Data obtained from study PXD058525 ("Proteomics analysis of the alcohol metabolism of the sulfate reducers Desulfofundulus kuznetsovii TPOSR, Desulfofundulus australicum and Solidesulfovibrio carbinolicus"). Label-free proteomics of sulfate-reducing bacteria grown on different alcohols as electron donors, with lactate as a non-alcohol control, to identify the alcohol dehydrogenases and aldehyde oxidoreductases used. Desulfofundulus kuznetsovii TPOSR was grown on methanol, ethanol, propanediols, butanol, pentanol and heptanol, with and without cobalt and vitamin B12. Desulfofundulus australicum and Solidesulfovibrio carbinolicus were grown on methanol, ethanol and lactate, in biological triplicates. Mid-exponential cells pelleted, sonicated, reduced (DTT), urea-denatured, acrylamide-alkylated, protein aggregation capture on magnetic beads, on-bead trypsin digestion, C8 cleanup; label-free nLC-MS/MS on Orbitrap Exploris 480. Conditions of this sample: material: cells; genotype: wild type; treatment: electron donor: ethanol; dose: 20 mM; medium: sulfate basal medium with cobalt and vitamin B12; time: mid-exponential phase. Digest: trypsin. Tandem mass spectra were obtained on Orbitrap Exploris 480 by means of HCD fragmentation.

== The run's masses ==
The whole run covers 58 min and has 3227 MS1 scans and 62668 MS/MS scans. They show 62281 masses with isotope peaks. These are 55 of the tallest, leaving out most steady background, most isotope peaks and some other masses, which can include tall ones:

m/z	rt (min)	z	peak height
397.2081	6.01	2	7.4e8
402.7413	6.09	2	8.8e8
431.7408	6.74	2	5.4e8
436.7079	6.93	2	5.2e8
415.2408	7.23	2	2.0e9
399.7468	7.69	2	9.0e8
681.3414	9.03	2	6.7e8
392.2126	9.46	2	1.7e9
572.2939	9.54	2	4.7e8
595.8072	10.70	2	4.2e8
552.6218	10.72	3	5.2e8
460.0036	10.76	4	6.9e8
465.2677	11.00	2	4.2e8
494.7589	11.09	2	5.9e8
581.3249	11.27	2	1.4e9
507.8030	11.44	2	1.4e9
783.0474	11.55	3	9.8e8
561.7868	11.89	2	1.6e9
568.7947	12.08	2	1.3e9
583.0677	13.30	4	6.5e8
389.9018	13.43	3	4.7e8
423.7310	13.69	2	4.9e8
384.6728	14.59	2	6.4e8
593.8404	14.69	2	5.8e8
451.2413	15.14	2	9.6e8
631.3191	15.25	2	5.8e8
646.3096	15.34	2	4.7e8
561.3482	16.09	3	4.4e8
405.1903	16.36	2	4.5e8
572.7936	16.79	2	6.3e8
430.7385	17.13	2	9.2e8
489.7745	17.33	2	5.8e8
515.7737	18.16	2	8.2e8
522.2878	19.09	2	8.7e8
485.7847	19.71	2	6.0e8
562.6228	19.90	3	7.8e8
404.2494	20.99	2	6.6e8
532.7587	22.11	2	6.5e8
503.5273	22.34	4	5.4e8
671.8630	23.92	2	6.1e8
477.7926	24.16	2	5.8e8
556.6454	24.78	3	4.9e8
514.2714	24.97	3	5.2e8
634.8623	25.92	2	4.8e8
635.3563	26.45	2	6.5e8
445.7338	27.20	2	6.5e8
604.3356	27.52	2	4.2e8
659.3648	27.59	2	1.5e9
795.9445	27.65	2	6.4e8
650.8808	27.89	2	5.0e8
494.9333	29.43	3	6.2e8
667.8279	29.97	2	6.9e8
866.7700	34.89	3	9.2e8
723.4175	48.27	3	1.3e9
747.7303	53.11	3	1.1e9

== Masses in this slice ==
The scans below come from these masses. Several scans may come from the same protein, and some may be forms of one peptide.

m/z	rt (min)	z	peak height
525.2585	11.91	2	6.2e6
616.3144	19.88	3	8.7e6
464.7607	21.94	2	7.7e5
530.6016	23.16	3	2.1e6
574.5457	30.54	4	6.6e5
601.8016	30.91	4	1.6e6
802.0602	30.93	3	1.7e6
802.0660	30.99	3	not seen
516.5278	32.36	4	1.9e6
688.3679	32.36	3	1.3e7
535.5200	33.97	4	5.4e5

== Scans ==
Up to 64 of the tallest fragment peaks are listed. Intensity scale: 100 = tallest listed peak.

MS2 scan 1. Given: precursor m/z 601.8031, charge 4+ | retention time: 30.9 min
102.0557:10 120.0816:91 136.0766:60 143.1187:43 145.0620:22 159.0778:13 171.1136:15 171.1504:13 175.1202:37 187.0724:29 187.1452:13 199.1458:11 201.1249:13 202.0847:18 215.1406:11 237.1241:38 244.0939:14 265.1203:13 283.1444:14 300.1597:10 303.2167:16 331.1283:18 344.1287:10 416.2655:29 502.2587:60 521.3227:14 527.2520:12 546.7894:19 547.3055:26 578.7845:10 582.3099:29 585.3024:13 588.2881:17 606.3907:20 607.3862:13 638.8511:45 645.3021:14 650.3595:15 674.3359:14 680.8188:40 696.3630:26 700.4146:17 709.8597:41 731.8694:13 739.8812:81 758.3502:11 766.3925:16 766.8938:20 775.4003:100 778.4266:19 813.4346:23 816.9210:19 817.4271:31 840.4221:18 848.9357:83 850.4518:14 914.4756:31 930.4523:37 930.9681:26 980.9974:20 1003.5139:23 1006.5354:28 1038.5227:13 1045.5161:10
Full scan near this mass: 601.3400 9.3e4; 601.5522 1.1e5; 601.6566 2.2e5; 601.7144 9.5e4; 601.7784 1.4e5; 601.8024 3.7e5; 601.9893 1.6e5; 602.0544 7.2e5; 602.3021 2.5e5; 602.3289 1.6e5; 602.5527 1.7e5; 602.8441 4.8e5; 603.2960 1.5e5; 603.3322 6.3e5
Proposed sequence: SGGELTYFASDIAYHADKFRR
Est. probability: 99%
Also possible: none found
Protein: Arginine--tRNA ligase (argS, A0A4P6HNX3, Solidesulfovibrio carbinolicus)
Peaks accounted for: 775.4003 [y13++], 120.0816 [F immonium], 848.9357 [y14++], 739.8812 [y12++], 136.0766 [Y immonium], 638.8511 [y10++], 237.1241 [int(TY-CO)], 930.4523 [y15++], 175.1202 [y1], 582.3099 [y9++], 187.0724 [int(GE)], 547.3055 [int(DKFR)], 696.3630 [y11++], 145.0620 [b2], 766.8938 [y13-NH3++], 606.3907 [y4], 980.9974 [y16++], 546.7894 [y8++], 331.1283 [b4], 840.4221 [y14-NH3++], 202.0847 [b3], 766.3925 [y13-H2O++], 244.0939 [int(GGE)], 265.1203 [int(TY)], 187.1452 [int(LT-CO)], 159.0778 [int(AS)], 527.2520 [b6-H2O], 215.1406 [int(LT)], 300.1597 [int(GEL)], 102.0557 [E immonium]

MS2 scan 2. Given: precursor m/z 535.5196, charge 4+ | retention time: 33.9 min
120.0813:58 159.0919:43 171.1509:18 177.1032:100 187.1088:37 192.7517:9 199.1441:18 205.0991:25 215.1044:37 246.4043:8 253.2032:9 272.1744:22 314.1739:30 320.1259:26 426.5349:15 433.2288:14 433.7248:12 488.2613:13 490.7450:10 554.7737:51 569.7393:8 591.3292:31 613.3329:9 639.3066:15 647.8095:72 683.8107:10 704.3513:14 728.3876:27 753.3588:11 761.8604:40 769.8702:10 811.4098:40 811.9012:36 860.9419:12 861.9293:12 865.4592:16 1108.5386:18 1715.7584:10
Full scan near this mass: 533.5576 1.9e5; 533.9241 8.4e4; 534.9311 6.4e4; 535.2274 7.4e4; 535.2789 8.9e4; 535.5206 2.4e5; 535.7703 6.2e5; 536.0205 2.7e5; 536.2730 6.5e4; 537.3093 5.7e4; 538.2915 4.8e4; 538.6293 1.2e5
Proposed sequence: GFDVVVDIWGADHHGYVPR
Est. probability: 99%
Also possible: none found
Protein: Arginine--tRNA ligase (argS, A0A4P6HNX3, Solidesulfovibrio carbinolicus)
Peaks accounted for: 177.1032 [a2], 647.8095 [y11++], 120.0813 [F immonium], 554.7737 [y10++], 159.0919 [W immonium], 811.4098 [y14++], 761.8604 [y13++], 215.1044 [int(DV)], 187.1088 [int(DV-CO)], 591.3292 [y5], 314.1739 [int(DVV)], 728.3876 [y6], 320.1259 [b3], 205.0991 [b2], 272.1744 [y2], 1108.5386 [y10], 171.1509 [int(VV-CO)], 199.1441 [int(VV)], 865.4592 [y7], 639.3066 [y11-NH3++], 704.3513 [y12++], 433.2288 [y7++], 860.9419 [y15++], 753.3588 [y13-NH3++], 490.7450 [y8++]

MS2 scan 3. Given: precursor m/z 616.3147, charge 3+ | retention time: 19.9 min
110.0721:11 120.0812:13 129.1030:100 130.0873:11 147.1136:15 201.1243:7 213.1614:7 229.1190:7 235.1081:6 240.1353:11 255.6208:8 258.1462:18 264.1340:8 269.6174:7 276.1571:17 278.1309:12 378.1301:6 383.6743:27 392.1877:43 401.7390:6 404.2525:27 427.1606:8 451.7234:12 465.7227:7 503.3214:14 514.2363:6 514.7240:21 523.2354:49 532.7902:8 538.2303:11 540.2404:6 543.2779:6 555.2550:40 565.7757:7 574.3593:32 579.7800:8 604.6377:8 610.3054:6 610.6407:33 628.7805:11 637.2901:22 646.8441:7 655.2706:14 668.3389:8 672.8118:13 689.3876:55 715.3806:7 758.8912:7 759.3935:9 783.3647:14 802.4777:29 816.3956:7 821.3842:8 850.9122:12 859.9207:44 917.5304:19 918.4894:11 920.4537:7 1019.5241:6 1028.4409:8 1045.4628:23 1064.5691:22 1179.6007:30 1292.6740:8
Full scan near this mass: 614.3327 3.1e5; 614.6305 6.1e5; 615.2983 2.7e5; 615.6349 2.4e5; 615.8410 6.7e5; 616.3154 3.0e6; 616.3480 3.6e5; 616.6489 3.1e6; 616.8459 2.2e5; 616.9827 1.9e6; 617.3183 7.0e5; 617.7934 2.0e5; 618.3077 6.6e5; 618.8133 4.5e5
Proposed sequence: KSDSHLDFDLDAVKEK
Est. probability: 99%
Also possible: none found
Protein: Arginine--tRNA ligase (argS, A0A4P6HNX3, Solidesulfovibrio carbinolicus)
Peaks accounted for: 129.1030 [y1-H2O], 689.3876 [y6], 523.2354 [b9++], 859.9207 [y15++], 392.1877 [b7++], 555.2550 [b5], 610.6407 [prec-NH3+++], 574.3593 [y5], 1179.6007 [y10], 802.4777 [y7], 404.2525 [y3], 383.6743 [b7-NH3++], 1045.4628 [b9], 1064.5691 [y9], 637.2901 [b11++], 514.7240 [b9-NH3++], 258.1462 [y2-H2O], 276.1571 [y2], 147.1136 [y1], 503.3214 [y4], 783.3647 [b7], 120.0812 [F immonium], 672.8118 [b12++], 850.9122 [b15++], 278.1309 [b5++], 110.0721 [H immonium], 628.7805 [b11-NH3++], 130.0873 [y1-NH3], 538.2303 [b5-NH3], 759.3935 [y13++ iso1], 579.7800 [b10++], 1028.4409 [b9-NH3], 668.3389 [b6], 427.1606 [int(SDSH)], 1292.6740 [y11], 532.7902 [y9++], 715.3806 [y12++], 758.8912 [y13++], 269.6174 [b5-NH3++], 465.7227 [b8++], 201.1243 [int(LD-CO)], 229.1190 [int(LD)], 646.8441 [y11++], 610.3054 [prec-H2O+++], 378.1301 [int(DFD)], 401.7390 [y7++]

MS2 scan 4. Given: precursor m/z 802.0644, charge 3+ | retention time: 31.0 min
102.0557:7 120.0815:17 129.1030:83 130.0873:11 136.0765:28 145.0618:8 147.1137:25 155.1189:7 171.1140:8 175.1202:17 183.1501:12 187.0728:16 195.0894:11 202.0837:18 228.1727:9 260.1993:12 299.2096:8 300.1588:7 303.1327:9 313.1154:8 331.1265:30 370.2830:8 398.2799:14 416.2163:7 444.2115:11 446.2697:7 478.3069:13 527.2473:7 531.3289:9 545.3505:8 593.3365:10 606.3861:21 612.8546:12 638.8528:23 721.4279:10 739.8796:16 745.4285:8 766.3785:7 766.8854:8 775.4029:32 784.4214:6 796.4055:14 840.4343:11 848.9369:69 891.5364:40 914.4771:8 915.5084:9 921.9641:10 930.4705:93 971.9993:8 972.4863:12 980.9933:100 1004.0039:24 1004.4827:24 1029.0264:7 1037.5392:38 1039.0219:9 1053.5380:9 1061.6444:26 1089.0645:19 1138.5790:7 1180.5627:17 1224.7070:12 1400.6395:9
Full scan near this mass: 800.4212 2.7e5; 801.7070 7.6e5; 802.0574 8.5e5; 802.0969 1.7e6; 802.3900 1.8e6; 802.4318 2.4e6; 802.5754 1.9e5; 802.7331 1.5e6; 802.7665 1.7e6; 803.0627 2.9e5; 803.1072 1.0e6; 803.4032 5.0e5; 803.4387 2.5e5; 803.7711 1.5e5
The same neutral mass as scan 1, in a different charge state and at about the same time. Shared peaks include scan 1's y1, y4, y10++, y12++, y13++, y14++, y15++ and y16++.
Proposed sequence: SGGELTYFASDIAYHADKFRR
Est. probability: 99%
Also possible: none found
Protein: Arginine--tRNA ligase (argS, A0A4P6HNX3, Solidesulfovibrio carbinolicus)
Peaks accounted for: 980.9933 [y16++], 930.4705 [y15++], 848.9369 [y14++], 1037.5392 [y17++], 775.4029 [y13++], 331.1265 [b4], 136.0765 [Y immonium], 638.8528 [y10++], 606.3861 [y4], 202.0837 [b3], 120.0815 [F immonium], 175.1202 [y1], 187.0728 [int(GE)], 739.8796 [y12++], 972.4863 [y16-NH3++], 444.2115 [b5], 921.9641 [y15-NH3++], 303.1327 [a4], 145.0618 [b2], 766.8854 [y13-NH3++], 313.1154 [b4-H2O], 1029.0264 [y17-NH3++], 416.2163 [a5], 102.0557 [E immonium], 300.1588 [int(GEL)], 527.2473 [b6-H2O]
Looks chimeric with: KVAVFYENNDYGIGLKDAFIK (3+), giving 147.1137 [y1], 228.1727 [b2], 260.1993 [y2], 299.2096 [b3], 398.2799 [b4], 478.3069 [y4], 545.3505 [b5], 593.3365 [y5], 721.4279 [y6], 891.5364 [y8], 1061.6444 [y10], 1224.7070 [y11]

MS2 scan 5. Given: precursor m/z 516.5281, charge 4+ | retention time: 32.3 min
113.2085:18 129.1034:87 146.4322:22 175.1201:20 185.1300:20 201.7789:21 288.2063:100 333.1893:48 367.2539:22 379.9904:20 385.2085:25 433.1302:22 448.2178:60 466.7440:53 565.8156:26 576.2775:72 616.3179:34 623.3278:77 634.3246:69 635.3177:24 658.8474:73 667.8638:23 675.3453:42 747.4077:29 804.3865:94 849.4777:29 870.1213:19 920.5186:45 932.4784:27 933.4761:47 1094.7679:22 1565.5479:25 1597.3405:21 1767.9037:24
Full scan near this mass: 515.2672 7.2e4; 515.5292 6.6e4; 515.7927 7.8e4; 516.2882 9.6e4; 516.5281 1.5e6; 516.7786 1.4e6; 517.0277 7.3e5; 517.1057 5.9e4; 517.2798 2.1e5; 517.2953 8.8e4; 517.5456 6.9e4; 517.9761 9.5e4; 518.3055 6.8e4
Proposed sequence: AGKFETLADVVKEVGADSAR
Est. probability: 99%
Also possible: none found
Protein: Arginine--tRNA ligase (argS, A0A4P6HNX3, Solidesulfovibrio carbinolicus)
Peaks accounted for: 804.3865 [y8], 623.3278 [y12++], 658.8474 [y13++], 576.2775 [y6], 634.3246 [b6], 448.2178 [y4], 466.7440 [y9++], 333.1893 [y3], 933.4761 [b9], 675.3453 [y7], 616.3179 [b6-H2O], 747.4077 [b7], 932.4784 [y9], 565.8156 [y11++], 385.2085 [int(ADVV)], 185.1300 [int(LA)], 175.1201 [y1]

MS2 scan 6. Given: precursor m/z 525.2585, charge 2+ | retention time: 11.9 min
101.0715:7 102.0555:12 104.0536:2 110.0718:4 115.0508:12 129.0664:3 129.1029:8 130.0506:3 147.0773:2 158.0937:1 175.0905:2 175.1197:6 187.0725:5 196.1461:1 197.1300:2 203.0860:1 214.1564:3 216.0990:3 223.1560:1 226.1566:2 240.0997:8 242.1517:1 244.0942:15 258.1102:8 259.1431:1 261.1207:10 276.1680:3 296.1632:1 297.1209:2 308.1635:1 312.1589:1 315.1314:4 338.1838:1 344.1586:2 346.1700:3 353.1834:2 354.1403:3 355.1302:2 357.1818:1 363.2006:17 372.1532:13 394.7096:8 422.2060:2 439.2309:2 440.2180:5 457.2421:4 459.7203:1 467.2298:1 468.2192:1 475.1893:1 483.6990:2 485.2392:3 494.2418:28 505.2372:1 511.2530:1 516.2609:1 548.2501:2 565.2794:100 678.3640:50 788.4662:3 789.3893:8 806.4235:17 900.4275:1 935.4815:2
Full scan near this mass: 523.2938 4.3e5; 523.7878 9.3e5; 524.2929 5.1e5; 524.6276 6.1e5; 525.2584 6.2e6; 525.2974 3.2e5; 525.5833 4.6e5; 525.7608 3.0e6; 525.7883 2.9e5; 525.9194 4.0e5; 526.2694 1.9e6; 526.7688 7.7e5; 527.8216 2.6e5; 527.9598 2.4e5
Proposed sequence: GGEQIAMSTR
Est. probability: 99%
Also possible: none found
Protein: Arginine--tRNA ligase (argS, A0A4P6HNX3, Solidesulfovibrio carbinolicus)
Peaks accounted for: 565.2794 [y5], 678.3640 [y6], 494.2418 [y4], 806.4235 [y7], 363.2006 [y3], 244.0942 [b3], 372.1532 [b4], 102.0555 [E immonium], 115.0508 [b2], 258.1102 [int(EQ)], 394.7096 [y7-H2O++], 789.3893 [y7-NH3], 240.0997 [int(EQ-H2O)], 101.0715 [Q immonium], 175.1197 [y1], 187.0725 [int(GE)], 315.1314 [int(GEQ)], 457.2421 [a5], 276.1680 [y2], 485.2392 [b5], 354.1403 [b4-H2O], 216.0990 [a3], 214.1564 [int(QI-CO)], 346.1700 [y3-NH3], 104.0536 [M immonium], 548.2501 [y5-NH3], 355.1302 [b4-NH3], 297.1209 [int(GEQ-H2O)], 344.1586 [a4], 175.0905 [int(AM-CO)], 203.0860 [int(AM)], 259.1431 [y2-NH3], 158.0937 [y1-NH3], 242.1517 [int(QI)], 467.2298 [b5-H2O], 459.7203 [y8-NH3++]

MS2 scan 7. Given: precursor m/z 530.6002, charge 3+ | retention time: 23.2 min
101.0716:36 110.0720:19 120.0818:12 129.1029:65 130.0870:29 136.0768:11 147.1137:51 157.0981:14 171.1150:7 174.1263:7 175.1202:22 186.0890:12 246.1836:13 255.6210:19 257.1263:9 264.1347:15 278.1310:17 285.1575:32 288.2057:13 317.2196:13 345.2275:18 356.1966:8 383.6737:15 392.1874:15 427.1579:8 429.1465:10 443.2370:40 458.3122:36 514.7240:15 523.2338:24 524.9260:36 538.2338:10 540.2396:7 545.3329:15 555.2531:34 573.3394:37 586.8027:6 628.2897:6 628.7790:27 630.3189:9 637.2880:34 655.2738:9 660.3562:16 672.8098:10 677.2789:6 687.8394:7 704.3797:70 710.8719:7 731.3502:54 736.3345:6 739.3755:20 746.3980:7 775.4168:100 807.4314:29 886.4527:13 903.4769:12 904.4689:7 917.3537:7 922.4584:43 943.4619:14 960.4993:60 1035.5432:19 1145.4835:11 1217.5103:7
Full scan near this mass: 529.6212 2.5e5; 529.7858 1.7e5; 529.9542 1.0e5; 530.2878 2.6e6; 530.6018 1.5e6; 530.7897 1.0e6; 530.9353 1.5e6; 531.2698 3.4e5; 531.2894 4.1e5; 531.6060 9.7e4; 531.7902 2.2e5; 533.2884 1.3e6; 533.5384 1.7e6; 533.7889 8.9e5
Compared with scan 3, the neutral mass is about 257.14 Da lighter. The peaks in common include that scan's b5, b5++, b7++, b9++, b11++, b12++ and y1. Moved by the same mass: that scan's y4 to 246.1836 (y2 here), y5 to 317.2196 (y3 here), y7 to 545.3329 (y5 here), y9 to 807.4314 (y7 here), y10 to 922.4584 (y8 here).
Proposed sequence: KSDSHLDFDLDAVK
Est. probability: 99%
Also possible: none found
Protein: Arginine--tRNA ligase (argS, A0A4P6HNX3, Solidesulfovibrio carbinolicus)
Peaks accounted for: 129.1029 [y1-H2O], 731.3502 [y13++], 147.1137 [y1], 922.4584 [y8], 524.9260 [prec-NH3+++], 637.2880 [b11++], 555.2531 [b5], 130.0870 [y1-NH3], 807.4314 [y7], 628.7790 [b11-NH3++], 523.2338 [b9++], 1035.5432 [y9], 110.0720 [H immonium], 278.1310 [b5++], 660.3562 [y6], 514.7240 [b9-NH3++], 392.1874 [b7++], 545.3329 [y5], 383.6737 [b7-NH3++], 317.2196 [y3], 246.1836 [y2], 120.0818 [F immonium], 672.8098 [b12++], 538.2338 [b5-NH3], 630.3189 [y11++], 427.1579 [int(SDSH)], 687.8394 [y12++], 171.1150 [int(AV)], 586.8027 [y10++], 628.2897 [b11-H2O++]
Looks chimeric with: VGQAMDLGLR (2+), giving 157.0981 [b2], 175.1202 [y1], 285.1575 [b3], 288.2057 [y2], 345.2275 [y3], 356.1966 [b4], 458.3122 [y4], 573.3394 [y5], 704.3797 [y6], 775.4168 [y7], 903.4769 [y8], 960.4993 [y9]

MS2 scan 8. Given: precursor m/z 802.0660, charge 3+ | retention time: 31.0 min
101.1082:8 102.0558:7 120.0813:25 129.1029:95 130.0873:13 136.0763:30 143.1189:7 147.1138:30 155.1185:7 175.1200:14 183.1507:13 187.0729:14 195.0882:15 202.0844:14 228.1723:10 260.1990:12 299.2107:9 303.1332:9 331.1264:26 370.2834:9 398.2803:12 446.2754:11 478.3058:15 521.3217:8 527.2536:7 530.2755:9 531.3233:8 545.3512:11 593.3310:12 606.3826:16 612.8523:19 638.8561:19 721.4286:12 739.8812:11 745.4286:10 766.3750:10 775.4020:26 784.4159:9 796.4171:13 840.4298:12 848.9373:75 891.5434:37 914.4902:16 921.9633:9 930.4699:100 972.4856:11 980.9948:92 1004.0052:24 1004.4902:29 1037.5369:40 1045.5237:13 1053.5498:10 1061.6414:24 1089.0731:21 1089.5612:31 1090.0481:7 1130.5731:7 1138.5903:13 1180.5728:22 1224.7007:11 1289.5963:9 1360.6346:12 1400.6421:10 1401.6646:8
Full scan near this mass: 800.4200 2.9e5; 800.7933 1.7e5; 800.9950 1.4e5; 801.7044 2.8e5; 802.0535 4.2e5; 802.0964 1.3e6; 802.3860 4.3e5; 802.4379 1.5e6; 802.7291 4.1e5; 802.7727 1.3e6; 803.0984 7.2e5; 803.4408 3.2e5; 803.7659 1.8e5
The same precursor as scan 4 and at about the same time. Recurring here: that scan's y4, y10++, y12++, y13++, y14++, y15++, y16++ and y17++.
Proposed sequence: SGGELTYFASDIAYHADKFRR
Est. probability: 99%
Also possible: none found
Protein: Arginine--tRNA ligase (argS, A0A4P6HNX3, Solidesulfovibrio carbinolicus)
Peaks accounted for: 930.4699 [y15++], 980.9948 [y16++], 848.9373 [y14++], 1037.5369 [y17++], 136.0763 [Y immonium], 775.4020 [y13++], 331.1264 [b4], 120.0813 [F immonium], 638.8561 [y10++], 606.3826 [y4], 175.1200 [y1], 202.0844 [b3], 187.0729 [int(GE)], 840.4298 [y14-NH3++], 739.8812 [y12++], 972.4856 [y16-NH3++], 921.9633 [y15-NH3++], 303.1332 [a4], 101.1082 [K immonium], 527.2536 [b6-H2O], 1130.5731 [y19++], 102.0558 [E immonium]
Looks chimeric with: KVAVFYENNDYGIGLKDAFIK (3+), giving 147.1138 [y1], 228.1723 [b2], 260.1990 [y2], 299.2107 [b3], 398.2803 [b4], 478.3058 [y4], 545.3512 [b5], 593.3310 [y5], 721.4286 [y6], 1061.6414 [y10], 1180.5728 [b10], 1224.7007 [y11]

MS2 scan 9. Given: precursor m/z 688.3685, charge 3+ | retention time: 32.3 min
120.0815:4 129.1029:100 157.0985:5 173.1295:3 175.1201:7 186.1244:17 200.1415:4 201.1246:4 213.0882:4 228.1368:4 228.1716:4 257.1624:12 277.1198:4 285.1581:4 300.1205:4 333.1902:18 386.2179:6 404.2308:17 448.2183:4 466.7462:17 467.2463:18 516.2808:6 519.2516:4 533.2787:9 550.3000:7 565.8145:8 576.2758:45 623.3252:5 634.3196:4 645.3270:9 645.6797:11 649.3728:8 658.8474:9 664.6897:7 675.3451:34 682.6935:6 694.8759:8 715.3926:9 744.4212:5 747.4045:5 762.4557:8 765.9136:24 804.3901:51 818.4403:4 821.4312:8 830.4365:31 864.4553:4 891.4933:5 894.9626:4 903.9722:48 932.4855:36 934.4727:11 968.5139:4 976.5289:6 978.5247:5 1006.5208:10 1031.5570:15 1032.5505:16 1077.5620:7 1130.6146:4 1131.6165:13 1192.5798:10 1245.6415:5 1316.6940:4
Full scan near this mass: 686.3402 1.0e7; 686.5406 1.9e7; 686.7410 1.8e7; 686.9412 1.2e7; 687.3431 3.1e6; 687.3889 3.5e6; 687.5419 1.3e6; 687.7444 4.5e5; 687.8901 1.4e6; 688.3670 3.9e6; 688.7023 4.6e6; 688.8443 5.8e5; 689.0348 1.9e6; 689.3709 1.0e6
The same neutral mass as scan 5, at another charge and at about the same time. Shared peaks include scan 5's y6, y7, y8, y9, y9++, y11++, y12++ and y13++.
Proposed sequence: AGKFETLADVVKEVGADSAR
Est. probability: 99%
Also possible: none found
Protein: Arginine--tRNA ligase (argS, A0A4P6HNX3, Solidesulfovibrio carbinolicus)
Peaks accounted for: 129.1029 [int(VG-CO)], 804.3901 [y8], 903.9722 [y17++], 576.2758 [y6], 932.4855 [y9], 675.3451 [y7], 830.4365 [y16++], 765.9136 [y15++], 467.2463 [b9++], 333.1902 [y3], 186.1244 [int(GK)], 404.2308 [b4], 466.7462 [y9++], 1032.5505 [b10], 1031.5570 [y10], 1131.6165 [b11], 257.1624 [b3], 645.6797 [y18+++], 715.3926 [y14++], 658.8474 [y13++], 533.2787 [b5], 694.8759 [b13++], 565.8145 [y11++], 821.4312 [y16-H2O++], 664.6897 [y19+++], 175.1201 [y1], 386.2179 [b4-H2O], 516.2808 [y10++], 682.6935 [prec-NH3+++], 623.3252 [y12++], 1245.6415 [y12], 744.4212 [b14++], 747.4045 [b7], 157.0985 [int(VG)], 519.2516 [y5], 818.4403 [b8], 894.9626 [y17-H2O++], 228.1716 [int(VK)], 448.2183 [y4], 120.0815 [F immonium], 228.1368 [int(VGA)], 634.3196 [b6], 277.1198 [int(FE)], 1130.6146 [y11], 1316.6940 [y13]
Looks chimeric with: SPDADELVFLDR (2+), giving 300.1205 [b3], 550.3000 [y4], 649.3728 [y5], 762.4557 [y6], 891.4933 [y7], 1006.5208 [y8], 1077.5620 [y9]

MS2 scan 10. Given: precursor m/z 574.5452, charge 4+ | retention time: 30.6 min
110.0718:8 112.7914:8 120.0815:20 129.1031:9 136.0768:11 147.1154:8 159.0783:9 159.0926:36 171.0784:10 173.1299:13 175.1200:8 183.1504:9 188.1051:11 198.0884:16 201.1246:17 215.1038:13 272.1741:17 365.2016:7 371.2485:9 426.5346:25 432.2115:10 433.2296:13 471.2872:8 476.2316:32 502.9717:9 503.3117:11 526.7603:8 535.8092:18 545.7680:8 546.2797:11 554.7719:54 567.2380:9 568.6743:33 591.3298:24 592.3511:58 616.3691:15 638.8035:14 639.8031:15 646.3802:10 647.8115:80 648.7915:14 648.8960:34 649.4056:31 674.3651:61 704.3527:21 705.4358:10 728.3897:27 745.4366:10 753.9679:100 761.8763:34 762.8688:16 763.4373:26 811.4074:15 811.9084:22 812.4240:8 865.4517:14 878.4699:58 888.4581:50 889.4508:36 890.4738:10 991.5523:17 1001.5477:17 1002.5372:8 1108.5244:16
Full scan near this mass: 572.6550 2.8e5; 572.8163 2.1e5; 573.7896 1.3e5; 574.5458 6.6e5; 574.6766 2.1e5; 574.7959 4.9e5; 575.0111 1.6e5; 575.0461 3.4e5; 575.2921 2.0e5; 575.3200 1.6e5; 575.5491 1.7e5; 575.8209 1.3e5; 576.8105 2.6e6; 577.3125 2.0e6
Relative to scan 2, the neutral mass is about 156.10 Da heavier. Shared peaks include that scan's y7, y7++, y10, y10++, y11++, y12++, y13++ and y14++. Moved by the same mass: that scan's b3 to 476.2316 (b4 here).
Proposed sequence: RGFDVVVDIWGADHHGYVPR
Est. probability: 99%
Also possible: none found
Protein: Arginine--tRNA ligase (argS, A0A4P6HNX3, Solidesulfovibrio carbinolicus)
Peaks accounted for: 647.8115 [y11++], 674.3651 [b6], 554.7719 [y10++], 888.4581 [b8], 159.0926 [W immonium], 761.8763 [y13++], 476.2316 [b4], 728.3897 [y6], 591.3298 [y5], 811.9084 [y14++ iso1], 704.3527 [y12++], 120.0815 [F immonium], 272.1741 [y2], 1001.5477 [b9], 1108.5244 [y10], 811.4074 [y14++], 638.8035 [y11-H2O++], 865.4517 [y7], 433.2296 [y7++], 215.1038 [int(DV)], 136.0768 [Y immonium], 432.2115 [y11+++], 371.2485 [y3], 110.0718 [H immonium], 175.1200 [y1], 545.7680 [y10-H2O++]

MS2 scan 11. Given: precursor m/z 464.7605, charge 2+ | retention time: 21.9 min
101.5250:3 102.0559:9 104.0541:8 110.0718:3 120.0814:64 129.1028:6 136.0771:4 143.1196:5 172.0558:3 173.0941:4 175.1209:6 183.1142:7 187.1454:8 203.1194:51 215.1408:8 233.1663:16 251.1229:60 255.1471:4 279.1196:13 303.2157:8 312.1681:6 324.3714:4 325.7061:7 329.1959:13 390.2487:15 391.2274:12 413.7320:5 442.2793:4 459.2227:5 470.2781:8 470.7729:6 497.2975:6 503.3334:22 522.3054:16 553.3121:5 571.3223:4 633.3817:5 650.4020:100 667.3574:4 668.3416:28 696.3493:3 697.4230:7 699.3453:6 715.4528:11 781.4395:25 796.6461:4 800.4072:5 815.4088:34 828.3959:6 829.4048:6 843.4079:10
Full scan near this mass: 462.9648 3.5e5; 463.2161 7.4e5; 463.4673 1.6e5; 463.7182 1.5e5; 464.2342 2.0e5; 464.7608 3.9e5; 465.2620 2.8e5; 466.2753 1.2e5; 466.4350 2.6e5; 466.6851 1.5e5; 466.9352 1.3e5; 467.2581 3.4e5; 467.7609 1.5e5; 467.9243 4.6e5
Proposed sequence: FMFLSRK
Est. probability: 99%
Also possible: none found
Protein: Arginine--tRNA ligase (argS, A0A4P6HNX3, Solidesulfovibrio carbinolicus)
Peaks accounted for: 650.4020 [y5], 120.0814 [F immonium], 251.1229 [a2], 781.4395 [y6], 503.3334 [y4], 390.2487 [y3], 279.1196 [b2], 391.2274 [y6++], 303.2157 [y2], 104.0541 [M immonium], 325.7061 [y5++], 129.1028 [y1-H2O], 633.3817 [y5-NH3]

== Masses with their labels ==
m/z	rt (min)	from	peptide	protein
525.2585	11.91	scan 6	GGEQIAMSTR	argS
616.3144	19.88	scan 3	KSDSHLDFDLDAVKEK	argS
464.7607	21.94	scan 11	FMFLSRK	argS
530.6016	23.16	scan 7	KSDSHLDFDLDAVK	argS
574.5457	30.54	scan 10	RGFDVVVDIWGADHHGYVPR	argS
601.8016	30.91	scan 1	SGGELTYFASDIAYHADKFRR	argS
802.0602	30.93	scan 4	SGGELTYFASDIAYHADKFRR	argS
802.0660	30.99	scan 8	SGGELTYFASDIAYHADKFRR	argS
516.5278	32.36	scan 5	AGKFETLADVVKEVGADSAR	argS
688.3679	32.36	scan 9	AGKFETLADVVKEVGADSAR	argS
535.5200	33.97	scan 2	GFDVVVDIWGADHHGYVPR	argS

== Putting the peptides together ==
- Scans 1, 2, 3, 4, 5, 6, 7, 8, 9, 10 and 11: 8 peptides of Arginine--tRNA ligase (argS, A0A4P6HNX3, Solidesulfovibrio carbinolicus). These scans cover residues 302-341 and 370-421 of its 551 residues.